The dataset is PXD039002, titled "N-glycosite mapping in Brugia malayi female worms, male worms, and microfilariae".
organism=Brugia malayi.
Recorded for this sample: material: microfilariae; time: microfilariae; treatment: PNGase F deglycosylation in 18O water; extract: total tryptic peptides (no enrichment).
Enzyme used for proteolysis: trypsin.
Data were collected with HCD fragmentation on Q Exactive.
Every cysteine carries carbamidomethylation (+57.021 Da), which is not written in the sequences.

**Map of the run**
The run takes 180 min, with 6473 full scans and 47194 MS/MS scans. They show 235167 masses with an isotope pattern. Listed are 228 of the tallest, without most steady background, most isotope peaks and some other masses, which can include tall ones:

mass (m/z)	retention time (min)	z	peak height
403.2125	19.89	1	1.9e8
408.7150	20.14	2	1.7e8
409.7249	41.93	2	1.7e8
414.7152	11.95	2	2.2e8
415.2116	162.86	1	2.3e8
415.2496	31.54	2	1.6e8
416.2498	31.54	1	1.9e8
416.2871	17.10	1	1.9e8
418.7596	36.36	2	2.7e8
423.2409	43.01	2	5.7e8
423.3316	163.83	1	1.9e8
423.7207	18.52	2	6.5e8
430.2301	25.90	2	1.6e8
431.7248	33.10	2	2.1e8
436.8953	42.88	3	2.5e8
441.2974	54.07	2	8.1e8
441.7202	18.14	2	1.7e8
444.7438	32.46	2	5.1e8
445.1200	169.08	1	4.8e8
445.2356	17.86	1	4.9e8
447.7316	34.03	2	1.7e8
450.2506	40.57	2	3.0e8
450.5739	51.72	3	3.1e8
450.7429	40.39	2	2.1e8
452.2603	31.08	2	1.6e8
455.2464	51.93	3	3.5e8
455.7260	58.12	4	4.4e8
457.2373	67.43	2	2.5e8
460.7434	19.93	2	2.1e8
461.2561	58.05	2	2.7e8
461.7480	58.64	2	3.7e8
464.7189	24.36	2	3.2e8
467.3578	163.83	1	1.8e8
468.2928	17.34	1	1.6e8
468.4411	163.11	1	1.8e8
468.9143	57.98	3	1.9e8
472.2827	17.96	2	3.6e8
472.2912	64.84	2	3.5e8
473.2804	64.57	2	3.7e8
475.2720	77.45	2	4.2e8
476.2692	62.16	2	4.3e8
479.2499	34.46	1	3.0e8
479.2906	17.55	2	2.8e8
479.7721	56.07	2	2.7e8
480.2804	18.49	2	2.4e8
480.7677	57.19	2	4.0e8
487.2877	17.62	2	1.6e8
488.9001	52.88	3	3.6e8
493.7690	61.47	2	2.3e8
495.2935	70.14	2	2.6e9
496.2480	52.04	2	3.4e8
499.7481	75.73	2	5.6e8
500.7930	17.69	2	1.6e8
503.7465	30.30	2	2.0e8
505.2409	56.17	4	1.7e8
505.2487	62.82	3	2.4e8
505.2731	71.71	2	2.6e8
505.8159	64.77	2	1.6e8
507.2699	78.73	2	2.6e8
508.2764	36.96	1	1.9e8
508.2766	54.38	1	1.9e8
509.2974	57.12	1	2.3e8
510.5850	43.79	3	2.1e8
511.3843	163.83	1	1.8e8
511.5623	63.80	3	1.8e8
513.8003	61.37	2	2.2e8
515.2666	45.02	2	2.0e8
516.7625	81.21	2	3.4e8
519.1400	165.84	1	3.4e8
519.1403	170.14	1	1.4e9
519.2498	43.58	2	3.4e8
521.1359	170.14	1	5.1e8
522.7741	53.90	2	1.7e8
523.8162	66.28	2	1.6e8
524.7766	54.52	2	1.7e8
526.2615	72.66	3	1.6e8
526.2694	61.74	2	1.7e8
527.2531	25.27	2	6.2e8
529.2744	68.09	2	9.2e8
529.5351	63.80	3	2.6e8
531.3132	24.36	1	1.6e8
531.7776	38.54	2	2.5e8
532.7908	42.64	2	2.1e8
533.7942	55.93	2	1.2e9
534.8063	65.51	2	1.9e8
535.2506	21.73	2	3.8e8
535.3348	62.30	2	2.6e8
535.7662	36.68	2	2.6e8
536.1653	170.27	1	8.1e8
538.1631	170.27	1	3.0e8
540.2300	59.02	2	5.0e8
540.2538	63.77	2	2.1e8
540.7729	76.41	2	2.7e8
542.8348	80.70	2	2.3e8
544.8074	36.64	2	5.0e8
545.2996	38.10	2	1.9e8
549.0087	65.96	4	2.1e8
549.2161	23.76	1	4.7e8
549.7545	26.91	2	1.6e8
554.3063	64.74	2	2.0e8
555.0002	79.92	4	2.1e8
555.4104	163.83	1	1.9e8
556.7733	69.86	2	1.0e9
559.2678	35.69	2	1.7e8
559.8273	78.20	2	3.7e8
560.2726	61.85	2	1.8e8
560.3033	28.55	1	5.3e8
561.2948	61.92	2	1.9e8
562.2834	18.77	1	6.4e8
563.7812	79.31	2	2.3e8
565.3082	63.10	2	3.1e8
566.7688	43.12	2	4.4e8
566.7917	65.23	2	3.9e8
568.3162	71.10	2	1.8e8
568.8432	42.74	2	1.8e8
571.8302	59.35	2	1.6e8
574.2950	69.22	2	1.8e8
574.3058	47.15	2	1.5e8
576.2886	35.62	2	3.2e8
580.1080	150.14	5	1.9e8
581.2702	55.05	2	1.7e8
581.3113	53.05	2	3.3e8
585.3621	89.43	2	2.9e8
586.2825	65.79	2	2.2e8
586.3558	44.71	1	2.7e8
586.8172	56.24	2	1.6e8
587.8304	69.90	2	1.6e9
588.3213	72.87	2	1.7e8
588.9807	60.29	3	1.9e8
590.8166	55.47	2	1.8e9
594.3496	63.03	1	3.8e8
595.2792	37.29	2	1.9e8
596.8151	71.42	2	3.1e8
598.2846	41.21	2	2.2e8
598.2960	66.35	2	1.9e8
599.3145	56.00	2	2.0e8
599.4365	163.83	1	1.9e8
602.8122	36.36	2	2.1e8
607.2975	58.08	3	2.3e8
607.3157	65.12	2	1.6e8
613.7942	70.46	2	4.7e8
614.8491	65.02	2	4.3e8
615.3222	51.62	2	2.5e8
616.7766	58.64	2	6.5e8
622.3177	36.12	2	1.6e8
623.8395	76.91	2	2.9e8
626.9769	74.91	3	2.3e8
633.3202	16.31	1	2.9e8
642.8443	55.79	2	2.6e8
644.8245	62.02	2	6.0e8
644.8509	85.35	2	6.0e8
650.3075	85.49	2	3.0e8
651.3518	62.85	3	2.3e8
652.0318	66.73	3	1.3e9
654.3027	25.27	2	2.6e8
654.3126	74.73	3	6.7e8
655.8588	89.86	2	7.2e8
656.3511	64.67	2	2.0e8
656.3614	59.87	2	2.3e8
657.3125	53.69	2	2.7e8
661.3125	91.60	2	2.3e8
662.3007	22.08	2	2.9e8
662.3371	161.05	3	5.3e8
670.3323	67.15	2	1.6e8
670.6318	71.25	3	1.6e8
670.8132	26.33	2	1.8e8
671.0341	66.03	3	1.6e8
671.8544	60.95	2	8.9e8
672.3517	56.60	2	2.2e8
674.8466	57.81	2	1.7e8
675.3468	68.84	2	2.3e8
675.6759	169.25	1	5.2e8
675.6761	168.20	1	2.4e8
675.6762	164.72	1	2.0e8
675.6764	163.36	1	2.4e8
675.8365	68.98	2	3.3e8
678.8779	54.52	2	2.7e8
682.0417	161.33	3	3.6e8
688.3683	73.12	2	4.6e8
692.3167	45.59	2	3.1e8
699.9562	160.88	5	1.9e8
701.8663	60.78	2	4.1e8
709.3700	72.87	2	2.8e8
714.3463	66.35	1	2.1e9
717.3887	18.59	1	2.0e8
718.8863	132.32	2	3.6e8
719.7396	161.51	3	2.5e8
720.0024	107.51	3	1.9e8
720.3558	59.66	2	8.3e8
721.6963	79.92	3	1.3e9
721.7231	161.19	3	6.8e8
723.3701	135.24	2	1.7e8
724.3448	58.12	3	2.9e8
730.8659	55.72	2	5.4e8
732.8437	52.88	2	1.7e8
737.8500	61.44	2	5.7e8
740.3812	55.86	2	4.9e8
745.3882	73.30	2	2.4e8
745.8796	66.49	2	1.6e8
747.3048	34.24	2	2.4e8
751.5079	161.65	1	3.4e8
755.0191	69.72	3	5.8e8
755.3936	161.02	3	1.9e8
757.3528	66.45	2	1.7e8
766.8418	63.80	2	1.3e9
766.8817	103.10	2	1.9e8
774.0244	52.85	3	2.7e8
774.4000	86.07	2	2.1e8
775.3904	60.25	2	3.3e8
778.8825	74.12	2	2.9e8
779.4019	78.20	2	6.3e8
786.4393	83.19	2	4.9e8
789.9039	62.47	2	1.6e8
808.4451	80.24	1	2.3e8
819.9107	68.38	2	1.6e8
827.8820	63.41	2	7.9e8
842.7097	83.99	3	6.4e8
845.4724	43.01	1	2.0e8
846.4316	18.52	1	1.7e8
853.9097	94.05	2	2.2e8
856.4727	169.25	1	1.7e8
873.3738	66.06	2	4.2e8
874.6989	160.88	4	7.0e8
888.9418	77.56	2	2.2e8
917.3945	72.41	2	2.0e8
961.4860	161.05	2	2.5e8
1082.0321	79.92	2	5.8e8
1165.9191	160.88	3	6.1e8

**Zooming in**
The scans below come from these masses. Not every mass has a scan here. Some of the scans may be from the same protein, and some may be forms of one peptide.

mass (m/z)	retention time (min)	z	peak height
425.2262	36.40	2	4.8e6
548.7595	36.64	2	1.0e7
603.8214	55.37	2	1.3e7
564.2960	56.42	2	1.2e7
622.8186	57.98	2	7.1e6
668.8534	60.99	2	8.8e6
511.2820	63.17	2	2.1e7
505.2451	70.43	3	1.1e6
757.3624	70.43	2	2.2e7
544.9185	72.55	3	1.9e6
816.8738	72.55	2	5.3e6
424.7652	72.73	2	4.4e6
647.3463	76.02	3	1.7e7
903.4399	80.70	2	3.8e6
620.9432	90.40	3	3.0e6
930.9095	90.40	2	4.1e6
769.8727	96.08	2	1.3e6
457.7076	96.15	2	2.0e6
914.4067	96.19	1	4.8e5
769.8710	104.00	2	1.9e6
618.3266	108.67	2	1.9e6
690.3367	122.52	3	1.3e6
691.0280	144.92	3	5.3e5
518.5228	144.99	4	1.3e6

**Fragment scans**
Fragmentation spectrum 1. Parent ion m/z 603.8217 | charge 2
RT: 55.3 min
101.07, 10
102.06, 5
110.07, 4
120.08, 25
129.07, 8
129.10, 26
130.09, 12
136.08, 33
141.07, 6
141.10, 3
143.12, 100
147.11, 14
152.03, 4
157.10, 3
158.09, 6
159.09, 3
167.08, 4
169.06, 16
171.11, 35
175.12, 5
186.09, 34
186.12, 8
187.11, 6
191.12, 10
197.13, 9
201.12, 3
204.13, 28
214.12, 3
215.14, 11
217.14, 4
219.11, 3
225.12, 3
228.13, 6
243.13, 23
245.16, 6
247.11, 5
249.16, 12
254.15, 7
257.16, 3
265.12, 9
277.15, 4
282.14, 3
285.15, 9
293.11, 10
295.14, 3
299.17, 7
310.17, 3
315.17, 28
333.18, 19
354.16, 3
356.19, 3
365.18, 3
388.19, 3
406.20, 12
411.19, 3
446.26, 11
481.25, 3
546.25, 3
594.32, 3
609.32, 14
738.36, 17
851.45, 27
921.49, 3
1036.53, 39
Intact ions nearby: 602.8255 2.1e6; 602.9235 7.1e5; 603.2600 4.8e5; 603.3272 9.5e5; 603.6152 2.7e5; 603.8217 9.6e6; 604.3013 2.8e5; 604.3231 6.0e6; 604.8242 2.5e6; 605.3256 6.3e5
Top candidate: AVGQLEYIEGK
Posterior probability: 0.99
Assigned peaks:
101.07  Q immonium
102.06  E immonium
129.10  y1-H2O
130.09  y1-NH3
136.08  Y immonium
143.12  a2
147.11  y1
157.10  internal VG
158.09  internal GQ-CO
171.11  b2
186.09  internal GQ
186.12  y2-H2O
187.11  y2-NH3
204.13  y2
215.14  internal LE-CO
225.12  internal LE-H2O
228.13  b3
243.13  internal LE
249.16  internal YI-CO
265.12  internal EY-CO
277.15  internal YI
285.15  internal VGQ
293.11  internal EY
299.17  internal GQL
315.17  y3-H2O
333.18  y3
356.19  b4
388.19  internal LEY-H2O
406.20  internal LEY
446.26  y4
481.25  y8-H2O²⁺
609.32  y5
738.36  y6
851.45  y7
1036.53  y9

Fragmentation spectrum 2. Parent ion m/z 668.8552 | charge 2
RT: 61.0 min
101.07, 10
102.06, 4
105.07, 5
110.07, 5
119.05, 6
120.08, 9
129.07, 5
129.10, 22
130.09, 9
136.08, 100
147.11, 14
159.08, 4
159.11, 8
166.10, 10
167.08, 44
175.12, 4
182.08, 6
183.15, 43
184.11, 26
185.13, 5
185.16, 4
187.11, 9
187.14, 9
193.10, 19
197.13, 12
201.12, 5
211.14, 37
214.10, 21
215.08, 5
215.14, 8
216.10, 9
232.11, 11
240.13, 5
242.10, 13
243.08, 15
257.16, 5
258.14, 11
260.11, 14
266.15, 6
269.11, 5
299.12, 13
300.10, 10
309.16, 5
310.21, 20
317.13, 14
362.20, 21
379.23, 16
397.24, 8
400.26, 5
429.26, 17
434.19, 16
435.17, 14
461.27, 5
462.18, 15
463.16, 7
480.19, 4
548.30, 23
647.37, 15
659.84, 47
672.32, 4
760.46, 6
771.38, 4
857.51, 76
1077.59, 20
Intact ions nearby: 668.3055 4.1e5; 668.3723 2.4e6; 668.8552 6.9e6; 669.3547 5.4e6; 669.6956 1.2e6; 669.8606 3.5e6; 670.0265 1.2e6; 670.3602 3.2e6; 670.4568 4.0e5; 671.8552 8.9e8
Top candidate: QMGYPLVSVSQK
Posterior probability: 0.90
Assigned peaks:
101.07  a1
129.10  y1-H2O
130.09  y1-NH3
136.08  Y immonium
147.11  y1
159.11  internal VS-CO
183.15  internal PL-CO
187.11  internal VS
211.14  internal PL
216.10  internal SQ
232.11  a2
242.10  b2-H2O
243.08  b2-NH3
257.16  y2-H2O
258.14  y2-NH3
260.11  b2
299.12  b3-H2O
300.10  b3-NH3
310.21  internal PLV
317.13  b3
362.20  y3
397.24  internal PLVS
429.26  y8²⁺
461.27  y4
462.18  b4-H2O
463.16  b4-NH3
480.19  b4
548.30  y5
647.37  y6
659.84  precursor-H2O²⁺
672.32  b6-H2O
760.46  y7
771.38  b7-H2O
857.51  y8
1077.59  y10

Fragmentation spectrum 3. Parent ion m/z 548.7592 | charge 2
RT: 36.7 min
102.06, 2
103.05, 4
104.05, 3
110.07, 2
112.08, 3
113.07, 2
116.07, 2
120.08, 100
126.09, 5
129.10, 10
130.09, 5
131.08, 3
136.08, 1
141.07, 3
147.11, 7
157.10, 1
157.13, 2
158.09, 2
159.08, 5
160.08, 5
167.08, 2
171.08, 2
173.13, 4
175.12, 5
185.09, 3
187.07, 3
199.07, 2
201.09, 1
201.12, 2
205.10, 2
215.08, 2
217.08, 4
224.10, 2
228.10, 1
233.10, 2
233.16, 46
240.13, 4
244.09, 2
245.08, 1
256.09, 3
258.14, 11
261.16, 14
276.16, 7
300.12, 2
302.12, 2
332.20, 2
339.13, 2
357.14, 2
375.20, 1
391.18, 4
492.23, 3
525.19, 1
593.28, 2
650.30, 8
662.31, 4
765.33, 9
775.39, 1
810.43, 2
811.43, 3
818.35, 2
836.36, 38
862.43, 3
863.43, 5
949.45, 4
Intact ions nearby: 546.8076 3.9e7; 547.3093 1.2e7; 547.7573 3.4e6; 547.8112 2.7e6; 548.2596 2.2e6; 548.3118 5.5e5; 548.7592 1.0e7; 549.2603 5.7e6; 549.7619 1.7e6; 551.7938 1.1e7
Top candidate: FLADGTTDEK
Posterior probability: 0.99
Assigned peaks:
102.06  E immonium
120.08  F immonium
129.10  y1-H2O
130.09  y1-NH3
131.08  internal GT-CO
141.07  internal GT-H2O
147.11  y1
159.08  internal GT
187.07  internal AD
199.07  internal TD-H2O
217.08  internal TD
233.16  a2
244.09  internal ADG
245.08  internal DE
258.14  y2-H2O
261.16  b2
276.16  y2
332.20  b3
391.18  y3
492.23  y4
593.28  y5
650.30  y6
765.33  y7
818.35  y8-H2O
836.36  y8
949.45  y9

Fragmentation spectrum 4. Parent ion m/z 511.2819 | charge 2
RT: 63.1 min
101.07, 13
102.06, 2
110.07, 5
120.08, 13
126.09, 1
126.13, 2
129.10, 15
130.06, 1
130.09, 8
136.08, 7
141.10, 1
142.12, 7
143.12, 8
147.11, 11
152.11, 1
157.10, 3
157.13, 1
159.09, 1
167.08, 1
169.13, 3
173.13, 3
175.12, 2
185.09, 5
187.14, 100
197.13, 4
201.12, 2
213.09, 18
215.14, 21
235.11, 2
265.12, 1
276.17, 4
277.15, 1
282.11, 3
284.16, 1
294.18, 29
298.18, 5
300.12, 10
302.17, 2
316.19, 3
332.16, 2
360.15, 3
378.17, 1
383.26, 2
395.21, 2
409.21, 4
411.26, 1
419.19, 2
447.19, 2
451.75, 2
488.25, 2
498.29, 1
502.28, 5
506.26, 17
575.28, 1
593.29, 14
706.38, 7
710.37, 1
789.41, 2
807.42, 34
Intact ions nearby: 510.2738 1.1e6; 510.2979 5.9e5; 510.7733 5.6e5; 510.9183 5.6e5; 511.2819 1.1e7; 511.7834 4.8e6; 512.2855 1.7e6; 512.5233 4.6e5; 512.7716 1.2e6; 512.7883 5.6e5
Top candidate: TLTLSPDFK
Posterior probability: 0.99
Assigned peaks:
120.08  F immonium
129.10  y1-H2O
130.09  y1-NH3
147.11  y1
157.10  internal SP-CO
167.08  internal SP-H2O
173.13  internal LS-CO
185.09  internal SP
187.14  a2
197.13  b2-H2O
201.12  internal LS
213.09  internal PD
215.14  b2
276.17  y2-H2O
277.15  y2-NH3
282.11  internal SPD-H2O
284.16  internal TLS-H2O
294.18  y2
298.18  b3-H2O
300.12  internal SPD
302.17  internal TLS
316.19  b3
360.15  internal PDF
395.21  y7-H2O²⁺
409.21  y3
411.26  b4-H2O
447.19  internal SPDF
451.75  y8-H2O²⁺
488.25  y4-H2O
498.29  b5-H2O
502.28  precursor-H2O²⁺
506.26  y4
575.28  y5-H2O
593.29  y5
706.38  y6
710.37  b7-H2O
789.41  y7-H2O
807.42  y7

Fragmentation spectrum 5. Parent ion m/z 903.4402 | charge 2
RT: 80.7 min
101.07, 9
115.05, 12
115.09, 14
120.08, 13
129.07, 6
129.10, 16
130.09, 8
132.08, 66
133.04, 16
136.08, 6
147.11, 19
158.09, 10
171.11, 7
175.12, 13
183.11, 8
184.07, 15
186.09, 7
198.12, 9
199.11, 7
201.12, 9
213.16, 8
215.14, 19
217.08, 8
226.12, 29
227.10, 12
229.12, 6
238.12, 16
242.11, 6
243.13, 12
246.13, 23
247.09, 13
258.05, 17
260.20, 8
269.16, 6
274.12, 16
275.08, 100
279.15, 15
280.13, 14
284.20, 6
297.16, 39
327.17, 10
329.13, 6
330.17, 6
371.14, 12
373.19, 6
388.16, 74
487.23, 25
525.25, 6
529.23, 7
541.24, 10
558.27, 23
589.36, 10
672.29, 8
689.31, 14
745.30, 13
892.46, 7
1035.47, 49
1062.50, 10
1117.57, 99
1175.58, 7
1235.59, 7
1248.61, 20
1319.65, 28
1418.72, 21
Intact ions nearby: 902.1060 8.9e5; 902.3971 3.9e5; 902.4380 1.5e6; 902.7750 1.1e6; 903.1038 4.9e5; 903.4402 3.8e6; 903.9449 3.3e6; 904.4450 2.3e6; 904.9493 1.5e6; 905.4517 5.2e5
Top candidate: NCIVAMPQTSDTDLLK
Posterior probability: 0.99
Assigned peaks:
101.07  Q immonium
129.10  y1-H2O
130.09  y1-NH3
133.04  C(cam) immonium
147.11  y1
171.11  internal VA
198.12  internal PQ-CO
201.12  internal DL-CO
213.16  internal IV
217.08  internal DT
226.12  internal PQ
229.12  internal DL
246.13  internal CI-CO
247.09  a2
258.05  b2-NH3
260.20  y2
274.12  internal CI
275.08  b2
284.20  internal IVA
327.17  internal PQT
330.17  internal TDL
371.14  b3-NH3
373.19  internal CIV
388.16  b3
487.23  b4
529.23  internal PQTSD
541.24  b5-NH3
558.27  b5
589.36  y5
672.29  b6-NH3
689.31  b6
892.46  y8
1117.57  y10
1248.61  y11
1319.65  y12
1418.72  y13

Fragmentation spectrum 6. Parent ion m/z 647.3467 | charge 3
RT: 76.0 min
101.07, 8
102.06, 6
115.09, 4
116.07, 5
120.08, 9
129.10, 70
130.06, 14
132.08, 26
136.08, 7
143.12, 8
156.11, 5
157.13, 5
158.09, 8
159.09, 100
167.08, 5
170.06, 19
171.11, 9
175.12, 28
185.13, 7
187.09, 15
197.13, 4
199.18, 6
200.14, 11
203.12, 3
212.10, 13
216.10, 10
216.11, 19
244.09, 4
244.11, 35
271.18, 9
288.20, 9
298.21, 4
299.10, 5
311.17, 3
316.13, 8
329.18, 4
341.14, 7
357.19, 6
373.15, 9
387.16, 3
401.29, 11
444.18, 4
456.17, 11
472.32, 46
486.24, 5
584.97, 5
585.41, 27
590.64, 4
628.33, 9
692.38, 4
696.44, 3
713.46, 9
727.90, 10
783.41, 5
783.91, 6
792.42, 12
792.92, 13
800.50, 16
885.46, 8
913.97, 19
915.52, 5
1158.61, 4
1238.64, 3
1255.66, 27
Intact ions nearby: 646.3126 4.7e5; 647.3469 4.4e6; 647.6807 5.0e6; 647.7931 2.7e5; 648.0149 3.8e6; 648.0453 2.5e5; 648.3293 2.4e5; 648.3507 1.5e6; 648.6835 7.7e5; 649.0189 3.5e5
Top candidate: LGWEAKPNEDSQIALLR
Posterior probability: 0.99
Assigned peaks:
101.07  Q immonium
102.06  E immonium
143.12  a2
157.13  internal IA-CO
158.09  y1-NH3
159.09  W immonium
171.11  b2
175.12  y1
185.13  internal IA
200.14  internal AK
212.10  internal PN
216.10  internal SQ
216.11  internal GW-CO
244.09  internal NE
244.11  internal GW
271.18  y2-NH3
288.20  y2
298.21  internal IAL
311.17  internal EAK-H2O
316.13  internal WE
329.18  internal EAK
341.14  internal PNE
357.19  b3
373.15  internal GWE
387.16  internal WEA
401.29  y3
444.18  internal GWEA
456.17  internal PNED
472.32  y4
486.24  b4
585.41  y5
590.64  y15³⁺
628.33  y11²⁺
692.38  y12²⁺
696.44  y6-NH3
713.46  y6
727.90  y13²⁺
783.41  y14-H2O²⁺
783.91  y14-NH3²⁺
792.42  y14²⁺
792.92  y14²⁺ M+1
800.50  y7
885.46  y15²⁺
913.97  y16²⁺
915.52  y8
1158.61  y10
1238.64  y11-NH3
1255.66  y11

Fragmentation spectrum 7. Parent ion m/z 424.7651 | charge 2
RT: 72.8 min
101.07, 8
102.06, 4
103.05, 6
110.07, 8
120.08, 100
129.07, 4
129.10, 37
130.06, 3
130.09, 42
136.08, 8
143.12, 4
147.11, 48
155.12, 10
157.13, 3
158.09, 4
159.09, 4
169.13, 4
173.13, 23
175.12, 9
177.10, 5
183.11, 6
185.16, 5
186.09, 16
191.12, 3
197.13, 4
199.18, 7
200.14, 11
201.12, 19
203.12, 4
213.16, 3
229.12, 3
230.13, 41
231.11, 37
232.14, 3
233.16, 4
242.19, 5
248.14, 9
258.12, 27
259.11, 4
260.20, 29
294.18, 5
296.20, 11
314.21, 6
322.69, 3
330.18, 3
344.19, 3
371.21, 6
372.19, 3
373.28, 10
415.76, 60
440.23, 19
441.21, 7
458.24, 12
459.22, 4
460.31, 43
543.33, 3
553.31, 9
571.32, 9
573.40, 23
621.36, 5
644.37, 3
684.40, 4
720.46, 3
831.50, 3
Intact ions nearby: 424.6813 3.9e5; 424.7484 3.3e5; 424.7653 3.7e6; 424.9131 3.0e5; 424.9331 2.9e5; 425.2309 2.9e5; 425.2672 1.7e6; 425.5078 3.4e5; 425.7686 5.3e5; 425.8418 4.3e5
Top candidate: QFLSLLK
Posterior probability: 0.99
Assigned peaks:
101.07  a1
120.08  F immonium
129.10  y1-H2O
130.09  y1-NH3
147.11  y1
173.13  internal LS-CO
183.11  internal LS-H2O
201.12  internal LS
242.19  y2-H2O
248.14  a2
258.12  b2-H2O
259.11  b2-NH3
260.20  y2
296.20  internal LSL-H2O
314.21  internal LSL
371.21  b3-H2O
372.19  b3-NH3
373.28  y3
415.76  precursor-H2O²⁺
458.24  b4-H2O
459.22  b4-NH3
460.31  y4
571.32  b5-H2O
573.40  y5
684.40  b6-H2O
720.46  y6

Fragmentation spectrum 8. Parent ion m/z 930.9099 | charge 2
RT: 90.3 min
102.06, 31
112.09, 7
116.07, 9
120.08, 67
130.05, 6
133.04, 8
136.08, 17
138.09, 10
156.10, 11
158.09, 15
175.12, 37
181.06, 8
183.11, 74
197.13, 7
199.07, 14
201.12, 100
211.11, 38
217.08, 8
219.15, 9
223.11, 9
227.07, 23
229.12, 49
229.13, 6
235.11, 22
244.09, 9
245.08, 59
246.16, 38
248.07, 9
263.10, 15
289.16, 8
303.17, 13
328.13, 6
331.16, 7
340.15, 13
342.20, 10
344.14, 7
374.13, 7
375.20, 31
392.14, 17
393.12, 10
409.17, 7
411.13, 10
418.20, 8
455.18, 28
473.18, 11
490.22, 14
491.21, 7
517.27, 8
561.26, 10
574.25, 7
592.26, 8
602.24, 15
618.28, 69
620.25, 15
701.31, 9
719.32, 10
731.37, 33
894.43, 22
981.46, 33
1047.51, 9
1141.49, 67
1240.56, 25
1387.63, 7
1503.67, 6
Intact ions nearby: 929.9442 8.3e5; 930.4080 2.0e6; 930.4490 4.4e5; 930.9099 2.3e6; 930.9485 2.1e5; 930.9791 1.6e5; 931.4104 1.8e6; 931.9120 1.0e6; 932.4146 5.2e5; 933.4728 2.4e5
Top candidate: EVEDFVCSYLGADEAR selected as M+1
Posterior probability: 0.99
Assigned peaks:
102.06  a1
112.09  R-NH3 immonium
120.08  F immonium
133.04  C(cam) immonium
136.08  Y immonium
158.09  y1-NH3
175.12  y1
201.12  a2
211.11  b2-H2O
217.08  internal ED-CO
227.07  internal ED-H2O
229.12  b2
229.13  y2-NH3
235.11  internal DF-CO
244.09  internal GAD
245.08  internal ED
246.16  y2
248.07  internal CS
263.10  internal DF
340.15  b3-H2O
344.14  internal VED
374.13  internal EDF-H2O
375.20  y3
392.14  internal EDF
393.12  internal CSY-H2O
411.13  internal CSY
455.18  b4-H2O
473.18  b4
490.22  y4
491.21  internal VEDF
561.26  y5
592.26  a5
602.24  b5-H2O
618.28  y6
620.25  b5
701.31  b6-H2O
719.32  b6
731.37  y7
894.43  y8
981.46  y9
1141.49  y10
1240.56  y11
1387.63  y12

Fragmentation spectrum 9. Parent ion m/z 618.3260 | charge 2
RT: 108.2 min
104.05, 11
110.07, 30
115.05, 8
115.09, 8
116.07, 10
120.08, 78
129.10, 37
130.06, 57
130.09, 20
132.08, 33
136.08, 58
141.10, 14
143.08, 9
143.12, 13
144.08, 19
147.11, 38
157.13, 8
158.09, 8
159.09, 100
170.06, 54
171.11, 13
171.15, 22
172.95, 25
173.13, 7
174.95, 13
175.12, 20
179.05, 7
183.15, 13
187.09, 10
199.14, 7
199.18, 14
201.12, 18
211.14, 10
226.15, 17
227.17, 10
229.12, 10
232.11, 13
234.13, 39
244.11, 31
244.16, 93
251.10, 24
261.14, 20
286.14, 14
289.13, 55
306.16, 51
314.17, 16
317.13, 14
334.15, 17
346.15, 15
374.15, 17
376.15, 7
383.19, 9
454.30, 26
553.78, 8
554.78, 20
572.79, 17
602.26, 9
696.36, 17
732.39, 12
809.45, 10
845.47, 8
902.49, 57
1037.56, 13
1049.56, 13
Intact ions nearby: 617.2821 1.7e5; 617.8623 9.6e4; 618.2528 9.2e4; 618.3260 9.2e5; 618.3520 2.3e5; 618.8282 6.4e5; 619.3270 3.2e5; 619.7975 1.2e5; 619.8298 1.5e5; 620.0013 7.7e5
Top candidate: WFGIDYPLPK
Posterior probability: 0.99
Assigned peaks:
120.08  F immonium
129.10  y1-H2O
130.09  y1-NH3
136.08  Y immonium
147.11  y1
159.09  W immonium
226.15  y2-H2O
244.16  y2
286.14  internal GID
306.16  a2
334.15  b2
376.15  internal DYP
454.30  y4
732.39  y6
845.47  y7
902.49  y8
1049.56  y9

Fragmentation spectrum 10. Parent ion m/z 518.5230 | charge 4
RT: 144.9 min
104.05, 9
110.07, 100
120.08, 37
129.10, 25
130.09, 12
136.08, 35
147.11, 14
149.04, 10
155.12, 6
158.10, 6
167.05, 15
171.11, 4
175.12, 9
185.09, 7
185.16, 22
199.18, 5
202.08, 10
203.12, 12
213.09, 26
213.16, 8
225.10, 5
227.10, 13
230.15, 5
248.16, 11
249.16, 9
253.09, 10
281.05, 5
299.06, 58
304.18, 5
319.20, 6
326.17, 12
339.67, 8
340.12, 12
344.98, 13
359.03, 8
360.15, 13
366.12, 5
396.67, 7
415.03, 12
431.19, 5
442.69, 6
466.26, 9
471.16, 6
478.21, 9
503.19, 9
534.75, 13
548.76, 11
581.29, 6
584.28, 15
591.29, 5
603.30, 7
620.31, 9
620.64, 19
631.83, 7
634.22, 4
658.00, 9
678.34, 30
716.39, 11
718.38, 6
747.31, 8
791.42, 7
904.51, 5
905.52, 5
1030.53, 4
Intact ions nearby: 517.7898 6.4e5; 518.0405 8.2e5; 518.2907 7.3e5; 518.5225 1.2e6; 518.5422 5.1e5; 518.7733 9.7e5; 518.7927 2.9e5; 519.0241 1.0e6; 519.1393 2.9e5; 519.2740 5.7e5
Top candidate: VLYSHDMLHALLPDFATK
Posterior probability: 0.99
Assigned peaks:
104.05  M immonium
110.07  H immonium
120.08  F immonium
129.10  y1-H2O
130.09  y1-NH3
136.08  Y immonium
147.11  y1
185.09  internal PD-CO
185.16  a2
213.09  internal PD
213.16  b2
225.10  internal SH
230.15  y2-H2O
248.16  y2
253.09  internal HD
319.20  y3
326.17  internal LPD
339.67  y6²⁺
340.12  internal SHD
360.15  internal DML
431.19  internal PDFA
466.26  y4
471.16  internal SHDM
503.19  internal YSHD
548.76  b9²⁺
581.29  y5
584.28  b10²⁺
620.31  y16³⁺
620.64  y16³⁺ M+1
658.00  y17³⁺
678.34  y6
791.42  y7
904.51  y8

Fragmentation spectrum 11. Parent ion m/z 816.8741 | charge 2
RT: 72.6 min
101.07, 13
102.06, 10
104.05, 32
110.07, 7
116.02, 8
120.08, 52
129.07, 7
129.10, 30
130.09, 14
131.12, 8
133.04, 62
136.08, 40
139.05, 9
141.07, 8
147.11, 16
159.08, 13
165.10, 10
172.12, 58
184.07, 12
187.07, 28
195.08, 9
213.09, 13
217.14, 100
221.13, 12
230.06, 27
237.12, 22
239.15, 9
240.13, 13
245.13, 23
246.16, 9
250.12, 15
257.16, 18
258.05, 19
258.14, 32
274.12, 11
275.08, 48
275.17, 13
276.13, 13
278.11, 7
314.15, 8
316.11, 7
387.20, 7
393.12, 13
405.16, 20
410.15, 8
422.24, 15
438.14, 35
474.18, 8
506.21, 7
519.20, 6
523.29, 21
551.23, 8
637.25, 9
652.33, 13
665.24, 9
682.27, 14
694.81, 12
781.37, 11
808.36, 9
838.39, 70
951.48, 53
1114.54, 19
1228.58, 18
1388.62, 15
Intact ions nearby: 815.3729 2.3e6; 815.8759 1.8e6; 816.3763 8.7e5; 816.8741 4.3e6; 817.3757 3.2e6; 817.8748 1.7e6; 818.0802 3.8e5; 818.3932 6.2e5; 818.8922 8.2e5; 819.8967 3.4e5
Top candidate: MLCNYLGEETFQK
Posterior probability: 0.99
Assigned peaks:
101.07  Q immonium
102.06  E immonium
104.05  M immonium
120.08  F immonium
129.10  y1-H2O
130.09  y1-NH3
133.04  C(cam) immonium
136.08  Y immonium
147.11  y1
159.08  internal GE-CO
187.07  internal GE
217.14  a2
245.13  b2
250.12  internal NY-CO
257.16  y2-H2O
258.14  y2-NH3
274.12  internal LC
275.08  internal CN
275.17  y2
276.13  internal FQ
278.11  internal NY
316.11  internal GEE
405.16  b3
422.24  y3
438.14  internal CNY
519.20  b4
523.29  y4
551.23  internal LCNY
652.33  y5
665.24  b5-NH3
682.27  b5
694.81  y11²⁺
781.37  y6
808.36  precursor-NH3²⁺
838.39  y7
951.48  y8
1114.54  y9
1228.58  y10
1388.62  y11

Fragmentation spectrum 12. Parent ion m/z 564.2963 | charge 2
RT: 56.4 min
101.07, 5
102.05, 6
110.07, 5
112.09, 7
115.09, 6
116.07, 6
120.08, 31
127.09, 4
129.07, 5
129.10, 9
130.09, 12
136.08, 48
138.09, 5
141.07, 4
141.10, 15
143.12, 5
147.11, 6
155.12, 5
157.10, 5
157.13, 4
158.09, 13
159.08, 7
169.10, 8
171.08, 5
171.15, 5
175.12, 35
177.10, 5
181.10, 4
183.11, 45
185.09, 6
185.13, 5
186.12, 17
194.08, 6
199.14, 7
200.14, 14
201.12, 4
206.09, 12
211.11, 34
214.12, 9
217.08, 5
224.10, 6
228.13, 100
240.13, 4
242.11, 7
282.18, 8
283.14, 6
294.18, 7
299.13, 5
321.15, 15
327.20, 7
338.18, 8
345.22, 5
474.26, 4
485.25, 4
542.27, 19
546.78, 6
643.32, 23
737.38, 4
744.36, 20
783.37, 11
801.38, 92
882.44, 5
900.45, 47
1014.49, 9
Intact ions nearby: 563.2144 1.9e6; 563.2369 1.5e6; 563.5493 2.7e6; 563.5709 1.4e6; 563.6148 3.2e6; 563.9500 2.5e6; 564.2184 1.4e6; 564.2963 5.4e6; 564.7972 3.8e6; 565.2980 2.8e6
Top candidate: LNVGTTGFYR
Posterior probability: 0.99
Assigned peaks:
112.09  R-NH3 immonium
120.08  F immonium
129.10  internal VG-CO
136.08  Y immonium
141.07  internal GT-H2O
157.10  internal VG
158.09  y1-NH3
159.08  internal GT
175.12  y1
186.12  internal NV-CO
200.14  a2
211.11  b2-NH3
214.12  internal NV
228.13  b2
321.15  y2-NH3
327.20  b3
338.18  y2
485.25  y3
542.27  y4
643.32  y5
744.36  y6
783.37  y7-H2O
801.38  y7
882.44  y8-H2O
900.45  y8
1014.49  y9

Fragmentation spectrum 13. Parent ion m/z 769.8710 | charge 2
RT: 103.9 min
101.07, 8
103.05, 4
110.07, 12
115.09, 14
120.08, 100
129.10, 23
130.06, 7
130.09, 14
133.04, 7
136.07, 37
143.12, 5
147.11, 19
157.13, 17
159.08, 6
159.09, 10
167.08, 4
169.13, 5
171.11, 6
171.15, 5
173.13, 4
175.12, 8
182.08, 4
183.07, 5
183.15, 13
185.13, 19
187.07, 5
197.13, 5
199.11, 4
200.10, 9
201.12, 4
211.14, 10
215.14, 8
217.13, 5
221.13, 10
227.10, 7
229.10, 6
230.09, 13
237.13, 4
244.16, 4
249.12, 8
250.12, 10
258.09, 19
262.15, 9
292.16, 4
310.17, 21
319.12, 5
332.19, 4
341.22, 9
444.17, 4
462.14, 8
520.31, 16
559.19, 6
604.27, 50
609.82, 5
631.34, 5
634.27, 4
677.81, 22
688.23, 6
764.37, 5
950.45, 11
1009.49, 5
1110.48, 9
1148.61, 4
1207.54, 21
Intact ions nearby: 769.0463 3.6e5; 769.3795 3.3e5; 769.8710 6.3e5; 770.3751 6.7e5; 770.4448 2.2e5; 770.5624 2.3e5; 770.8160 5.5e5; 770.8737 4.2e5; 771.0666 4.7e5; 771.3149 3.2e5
Top candidate: LAFPCWDEPIYK
Posterior probability: 0.99
Assigned peaks:
120.08  F immonium
129.10  y1-H2O
130.09  y1-NH3
133.04  C(cam) immonium
136.07  Y immonium
147.11  y1
157.13  a2
159.09  W immonium
183.15  internal PI-CO
185.13  b2
199.11  internal EP-CO
211.14  internal PI
227.10  internal EP
230.09  internal PC-CO
258.09  internal PC
292.16  y2-H2O
310.17  y2
332.19  b3
444.17  internal PCW
462.14  internal CWD
520.31  y4
559.19  internal PCWD
604.27  y9²⁺
631.34  y5-H2O
677.81  y10²⁺
688.23  internal PCWDE
764.37  y6
950.45  y7
1110.48  y8
1207.54  y9

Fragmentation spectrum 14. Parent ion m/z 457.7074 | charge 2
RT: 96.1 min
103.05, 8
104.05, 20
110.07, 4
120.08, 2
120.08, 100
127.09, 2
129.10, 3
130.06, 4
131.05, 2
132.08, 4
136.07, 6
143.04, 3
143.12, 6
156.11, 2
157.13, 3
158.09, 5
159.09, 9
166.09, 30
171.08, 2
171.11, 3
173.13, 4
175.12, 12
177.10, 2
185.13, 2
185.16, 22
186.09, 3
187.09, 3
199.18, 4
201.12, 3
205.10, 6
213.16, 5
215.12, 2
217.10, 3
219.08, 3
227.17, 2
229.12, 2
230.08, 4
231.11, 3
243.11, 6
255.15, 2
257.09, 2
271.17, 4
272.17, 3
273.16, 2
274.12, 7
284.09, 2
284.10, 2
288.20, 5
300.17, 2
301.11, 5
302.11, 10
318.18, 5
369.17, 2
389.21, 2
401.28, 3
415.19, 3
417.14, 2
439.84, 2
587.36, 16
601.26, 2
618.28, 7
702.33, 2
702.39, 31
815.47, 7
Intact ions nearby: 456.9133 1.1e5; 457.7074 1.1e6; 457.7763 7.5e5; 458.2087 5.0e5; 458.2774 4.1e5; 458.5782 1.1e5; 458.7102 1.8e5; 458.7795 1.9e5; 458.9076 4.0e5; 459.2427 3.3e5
Top candidate: FGIANDMF
Posterior probability: 0.95
Assigned peaks:
104.05  M immonium
120.08  F immonium
143.12  internal GI-CO
157.13  internal IA-CO
158.09  internal AN-CO
166.09  y1
171.11  internal GI
177.10  a2
185.13  internal IA
186.09  internal AN
187.09  b2-H2O
205.10  b2
230.08  internal ND
300.17  b3-H2O
301.11  internal AND
318.18  b3
389.21  b4
601.26  b6-NH3
618.28  b6

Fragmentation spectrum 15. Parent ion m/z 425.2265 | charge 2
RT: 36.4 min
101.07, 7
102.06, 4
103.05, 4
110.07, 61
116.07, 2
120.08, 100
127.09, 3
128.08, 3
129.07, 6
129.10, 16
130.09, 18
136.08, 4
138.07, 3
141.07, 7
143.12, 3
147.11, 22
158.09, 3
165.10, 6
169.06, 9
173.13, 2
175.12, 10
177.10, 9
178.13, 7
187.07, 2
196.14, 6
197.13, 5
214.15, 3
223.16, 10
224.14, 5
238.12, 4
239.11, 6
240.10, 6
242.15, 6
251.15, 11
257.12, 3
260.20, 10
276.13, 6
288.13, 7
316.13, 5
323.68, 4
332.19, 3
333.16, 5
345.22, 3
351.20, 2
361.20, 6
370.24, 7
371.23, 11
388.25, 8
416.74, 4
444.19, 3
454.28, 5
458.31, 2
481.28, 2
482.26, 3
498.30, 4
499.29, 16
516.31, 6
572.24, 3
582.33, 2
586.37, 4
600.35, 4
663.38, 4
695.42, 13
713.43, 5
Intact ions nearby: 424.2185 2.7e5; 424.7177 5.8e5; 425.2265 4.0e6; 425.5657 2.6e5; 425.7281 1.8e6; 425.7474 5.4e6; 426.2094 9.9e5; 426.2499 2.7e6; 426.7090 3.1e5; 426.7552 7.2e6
Top candidate: EGFQQLK
Posterior probability: 0.98
Assigned peaks:
101.07  Q immonium
102.06  a1
120.08  F immonium
129.10  y1-H2O
130.09  y1-NH3
147.11  y1
169.06  b2-H2O
187.07  b2
214.15  internal QL-CO
242.15  internal QL
257.12  internal QQ
260.20  y2
276.13  internal FQ
316.13  b3-H2O
323.68  y5-NH3²⁺
332.19  y5²⁺
333.16  internal GFQ
370.24  y3-H2O
371.23  y3-NH3
388.25  y3
444.19  b4-H2O
498.30  y4-H2O
499.29  y4-NH3
516.31  y4
572.24  b5-H2O
663.38  y5

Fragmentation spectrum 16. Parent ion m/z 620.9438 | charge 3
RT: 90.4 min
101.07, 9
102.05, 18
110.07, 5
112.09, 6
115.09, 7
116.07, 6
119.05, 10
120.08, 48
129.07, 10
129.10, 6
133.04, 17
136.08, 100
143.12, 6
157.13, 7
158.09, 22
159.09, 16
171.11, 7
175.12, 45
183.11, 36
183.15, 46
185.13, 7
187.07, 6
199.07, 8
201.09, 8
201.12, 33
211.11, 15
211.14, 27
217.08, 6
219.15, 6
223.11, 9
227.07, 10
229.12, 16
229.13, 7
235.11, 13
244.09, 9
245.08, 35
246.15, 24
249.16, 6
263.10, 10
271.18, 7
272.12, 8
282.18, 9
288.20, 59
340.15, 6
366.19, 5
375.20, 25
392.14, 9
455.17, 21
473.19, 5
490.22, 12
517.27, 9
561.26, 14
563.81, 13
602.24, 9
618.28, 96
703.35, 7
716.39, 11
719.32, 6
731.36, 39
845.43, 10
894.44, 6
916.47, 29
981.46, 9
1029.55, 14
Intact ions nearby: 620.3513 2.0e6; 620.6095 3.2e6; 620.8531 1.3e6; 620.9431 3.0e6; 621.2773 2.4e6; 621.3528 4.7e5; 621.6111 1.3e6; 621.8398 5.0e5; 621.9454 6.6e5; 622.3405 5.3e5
Top candidate: EVEDFVCSYLGADEAR selected as M+1
Posterior probability: 0.99
Assigned peaks:
101.07  internal GA-CO
102.05  a1
112.09  R-NH3 immonium
120.08  F immonium
129.07  internal GA
133.04  C(cam) immonium
136.08  Y immonium
143.12  internal LG-CO
158.09  y1-NH3
171.11  internal LG
175.12  y1
187.07  internal AD
201.09  internal EA
201.12  a2
211.11  b2-H2O
217.08  internal ED-CO
227.07  internal ED-H2O
229.12  b2
229.13  y2-NH3
235.11  internal DF-CO
244.09  internal GAD
245.08  internal ED
246.15  y2
263.10  internal DF
340.15  b3-H2O
366.19  y7²⁺
375.20  y3
392.14  internal EDF
455.17  b4-H2O
473.19  b4
490.22  y4
561.26  y5
602.24  b5-H2O
618.28  y6
719.32  b6
731.36  y7
894.44  y8
981.46  y9

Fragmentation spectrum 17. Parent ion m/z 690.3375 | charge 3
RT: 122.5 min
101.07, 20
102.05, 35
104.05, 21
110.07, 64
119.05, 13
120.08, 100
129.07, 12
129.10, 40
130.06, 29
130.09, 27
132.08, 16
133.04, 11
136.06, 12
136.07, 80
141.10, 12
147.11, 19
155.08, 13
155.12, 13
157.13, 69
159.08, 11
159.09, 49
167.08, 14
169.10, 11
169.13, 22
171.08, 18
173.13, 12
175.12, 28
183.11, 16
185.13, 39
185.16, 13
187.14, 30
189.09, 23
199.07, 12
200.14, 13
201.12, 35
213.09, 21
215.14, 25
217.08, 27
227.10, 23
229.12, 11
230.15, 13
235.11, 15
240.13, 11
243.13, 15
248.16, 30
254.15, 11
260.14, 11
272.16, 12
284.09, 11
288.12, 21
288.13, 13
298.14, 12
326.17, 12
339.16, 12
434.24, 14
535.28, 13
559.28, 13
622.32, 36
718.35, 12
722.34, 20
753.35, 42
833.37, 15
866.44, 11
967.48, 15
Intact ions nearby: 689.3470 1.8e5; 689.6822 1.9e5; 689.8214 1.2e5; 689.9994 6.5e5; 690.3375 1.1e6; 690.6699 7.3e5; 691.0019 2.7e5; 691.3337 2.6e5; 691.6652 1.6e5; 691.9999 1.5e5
Top candidate: ALSEASGQDIETLMSTWTK selected as M+1
Posterior probability: 0.99
Assigned peaks:
101.07  Q immonium
102.05  E immonium
104.05  M immonium
129.10  y1-H2O
130.09  y1-NH3
147.11  y1
157.13  a2
159.09  W immonium
185.13  b2
230.15  y2-H2O
248.16  y2
254.15  b3-H2O
272.16  b3
288.12  internal SEA
434.24  y3
535.28  y4
622.32  y5
753.35  y6
866.44  y7
967.48  y8

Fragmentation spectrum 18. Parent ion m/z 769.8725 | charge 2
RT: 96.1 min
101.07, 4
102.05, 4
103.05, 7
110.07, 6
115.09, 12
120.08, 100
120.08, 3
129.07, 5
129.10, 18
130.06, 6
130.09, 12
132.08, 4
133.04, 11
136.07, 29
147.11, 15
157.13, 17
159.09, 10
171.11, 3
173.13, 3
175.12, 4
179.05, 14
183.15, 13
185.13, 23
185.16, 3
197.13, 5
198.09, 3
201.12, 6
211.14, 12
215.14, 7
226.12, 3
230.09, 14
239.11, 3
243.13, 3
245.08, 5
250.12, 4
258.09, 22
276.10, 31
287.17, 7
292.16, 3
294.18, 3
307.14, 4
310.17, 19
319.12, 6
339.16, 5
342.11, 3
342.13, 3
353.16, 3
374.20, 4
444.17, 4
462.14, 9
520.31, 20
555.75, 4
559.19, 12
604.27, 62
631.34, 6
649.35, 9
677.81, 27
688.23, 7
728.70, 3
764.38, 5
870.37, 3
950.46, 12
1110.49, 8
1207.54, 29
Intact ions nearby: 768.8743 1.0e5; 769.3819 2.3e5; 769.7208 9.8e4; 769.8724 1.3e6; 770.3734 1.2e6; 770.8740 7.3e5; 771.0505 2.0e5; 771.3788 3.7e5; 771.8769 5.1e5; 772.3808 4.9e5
Same precursor as scan 13, but 8 min earlier. The peaks in common include scan 13's y2, y4, y6, y7, y8, y9, y9²⁺ and y10²⁺.
Top candidate: LAFPCWDEPIYK
Posterior probability: 0.99
Assigned peaks:
102.05  E immonium
120.08  F immonium
129.10  y1-H2O
130.09  y1-NH3
133.04  C(cam) immonium
136.07  Y immonium
147.11  y1
157.13  a2
159.09  W immonium
183.15  internal PI-CO
185.13  b2
211.14  internal PI
230.09  internal PC-CO
245.08  internal DE
258.09  internal PC
292.16  y2-H2O
310.17  y2
342.13  internal DEP
374.20  internal PIY
444.17  internal PCW
462.14  internal CWD
520.31  y4
555.75  y8²⁺
559.19  internal PCWD
604.27  y9²⁺
631.34  y5-H2O
649.35  y5
677.81  y10²⁺
688.23  internal PCWDE
764.38  y6
950.46  y7
1110.49  y8
1207.54  y9

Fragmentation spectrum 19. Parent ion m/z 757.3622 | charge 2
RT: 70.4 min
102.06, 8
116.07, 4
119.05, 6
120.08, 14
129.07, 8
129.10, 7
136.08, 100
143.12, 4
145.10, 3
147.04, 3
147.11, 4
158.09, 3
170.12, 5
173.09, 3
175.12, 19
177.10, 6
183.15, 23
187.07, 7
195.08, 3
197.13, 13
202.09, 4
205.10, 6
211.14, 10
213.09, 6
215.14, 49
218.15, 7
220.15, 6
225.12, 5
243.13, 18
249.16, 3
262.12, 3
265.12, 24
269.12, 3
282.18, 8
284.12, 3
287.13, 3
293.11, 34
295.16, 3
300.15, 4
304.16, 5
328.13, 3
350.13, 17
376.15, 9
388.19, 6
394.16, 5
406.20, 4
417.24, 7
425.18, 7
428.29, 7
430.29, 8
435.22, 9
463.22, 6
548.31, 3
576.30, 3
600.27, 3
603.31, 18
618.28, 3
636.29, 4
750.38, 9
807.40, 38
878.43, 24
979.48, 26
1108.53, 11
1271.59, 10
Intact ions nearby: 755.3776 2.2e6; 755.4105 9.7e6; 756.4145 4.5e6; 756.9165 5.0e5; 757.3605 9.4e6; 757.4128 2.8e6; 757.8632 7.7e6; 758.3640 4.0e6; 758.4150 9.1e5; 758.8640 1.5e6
Top candidate: EIYETAGFGEIER
Posterior probability: 0.99
Assigned peaks:
102.06  a1
120.08  F immonium
129.07  internal AG
136.08  Y immonium
145.10  internal TA-CO
158.09  y1-NH3
173.09  internal TA
175.12  y1
177.10  internal GF-CO
187.07  internal GE
205.10  internal GF
215.14  a2
225.12  b2-H2O
243.13  b2
262.12  internal GFG
265.12  internal YE-CO
287.13  y2-NH3
293.11  internal YE
300.15  internal GEI
304.16  y2
376.15  internal YET-H2O
388.19  b3-H2O
394.16  internal YET
406.20  b3
417.24  y3
603.31  y5
618.28  b5-H2O
750.38  y6
807.40  y7
878.43  y8
979.48  y9
1108.53  y10
1271.59  y11

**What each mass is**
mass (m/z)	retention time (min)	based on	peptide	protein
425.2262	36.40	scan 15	EGFQQLK	bma-pam-1
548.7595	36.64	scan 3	FLADGTTDEK	bma-pam-1
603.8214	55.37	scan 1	AVGQLEYIEGK	bma-pam-1
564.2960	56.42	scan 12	LNVGTTGFYR	bma-pam-1
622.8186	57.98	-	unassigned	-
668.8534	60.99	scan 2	QMGYPLVSVSQK	bma-pam-1
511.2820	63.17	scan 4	TLTLSPDFK	bma-pam-1
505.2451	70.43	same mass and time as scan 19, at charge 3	EIYETAGFGEIER	bma-pam-1
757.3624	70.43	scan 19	EIYETAGFGEIER	bma-pam-1
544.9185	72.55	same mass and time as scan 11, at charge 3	MLCNYLGEETFQK	bma-pam-1
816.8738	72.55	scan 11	MLCNYLGEETFQK	bma-pam-1
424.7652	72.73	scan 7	QFLSLLK	bma-pam-1
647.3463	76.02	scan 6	LGWEAKPNEDSQIALLR	bma-pam-1
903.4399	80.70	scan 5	NCIVAMPQTSDTDLLK	bma-pam-1
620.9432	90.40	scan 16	EVEDFVCSYLGADEAR selected as M+1	bma-pam-1
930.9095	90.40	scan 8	EVEDFVCSYLGADEAR selected as M+1	bma-pam-1
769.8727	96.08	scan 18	LAFPCWDEPIYK	bma-pam-1
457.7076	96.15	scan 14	FGIANDMF	bma-pam-1
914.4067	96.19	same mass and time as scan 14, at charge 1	FGIANDMF	bma-pam-1
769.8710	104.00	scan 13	LAFPCWDEPIYK	bma-pam-1
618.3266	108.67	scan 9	WFGIDYPLPK	bma-pam-1
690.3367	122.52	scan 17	ALSEASGQDIETLMSTWTK selected as M+1	bma-pam-1
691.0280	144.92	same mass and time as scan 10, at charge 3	VLYSHDMLHALLPDFATK	bma-pam-1
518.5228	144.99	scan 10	VLYSHDMLHALLPDFATK	bma-pam-1

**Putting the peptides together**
- Scans 1, 2, 3, 4, 5, 6, 7, 8, 9, 10, 11, 12, 13, 14, 15, 16, 17, 18 and 19: 17 peptides of Aminopeptidase (bma-pam-1, A0A0H5S2I9). These scans cover residues 51-59, 173-184, 233-243, 279-288, 431-443, 465-495, 510-519, 564-591, 599-606, 618-624, 675-691, 743-778 and 854-869 of its 905 residues.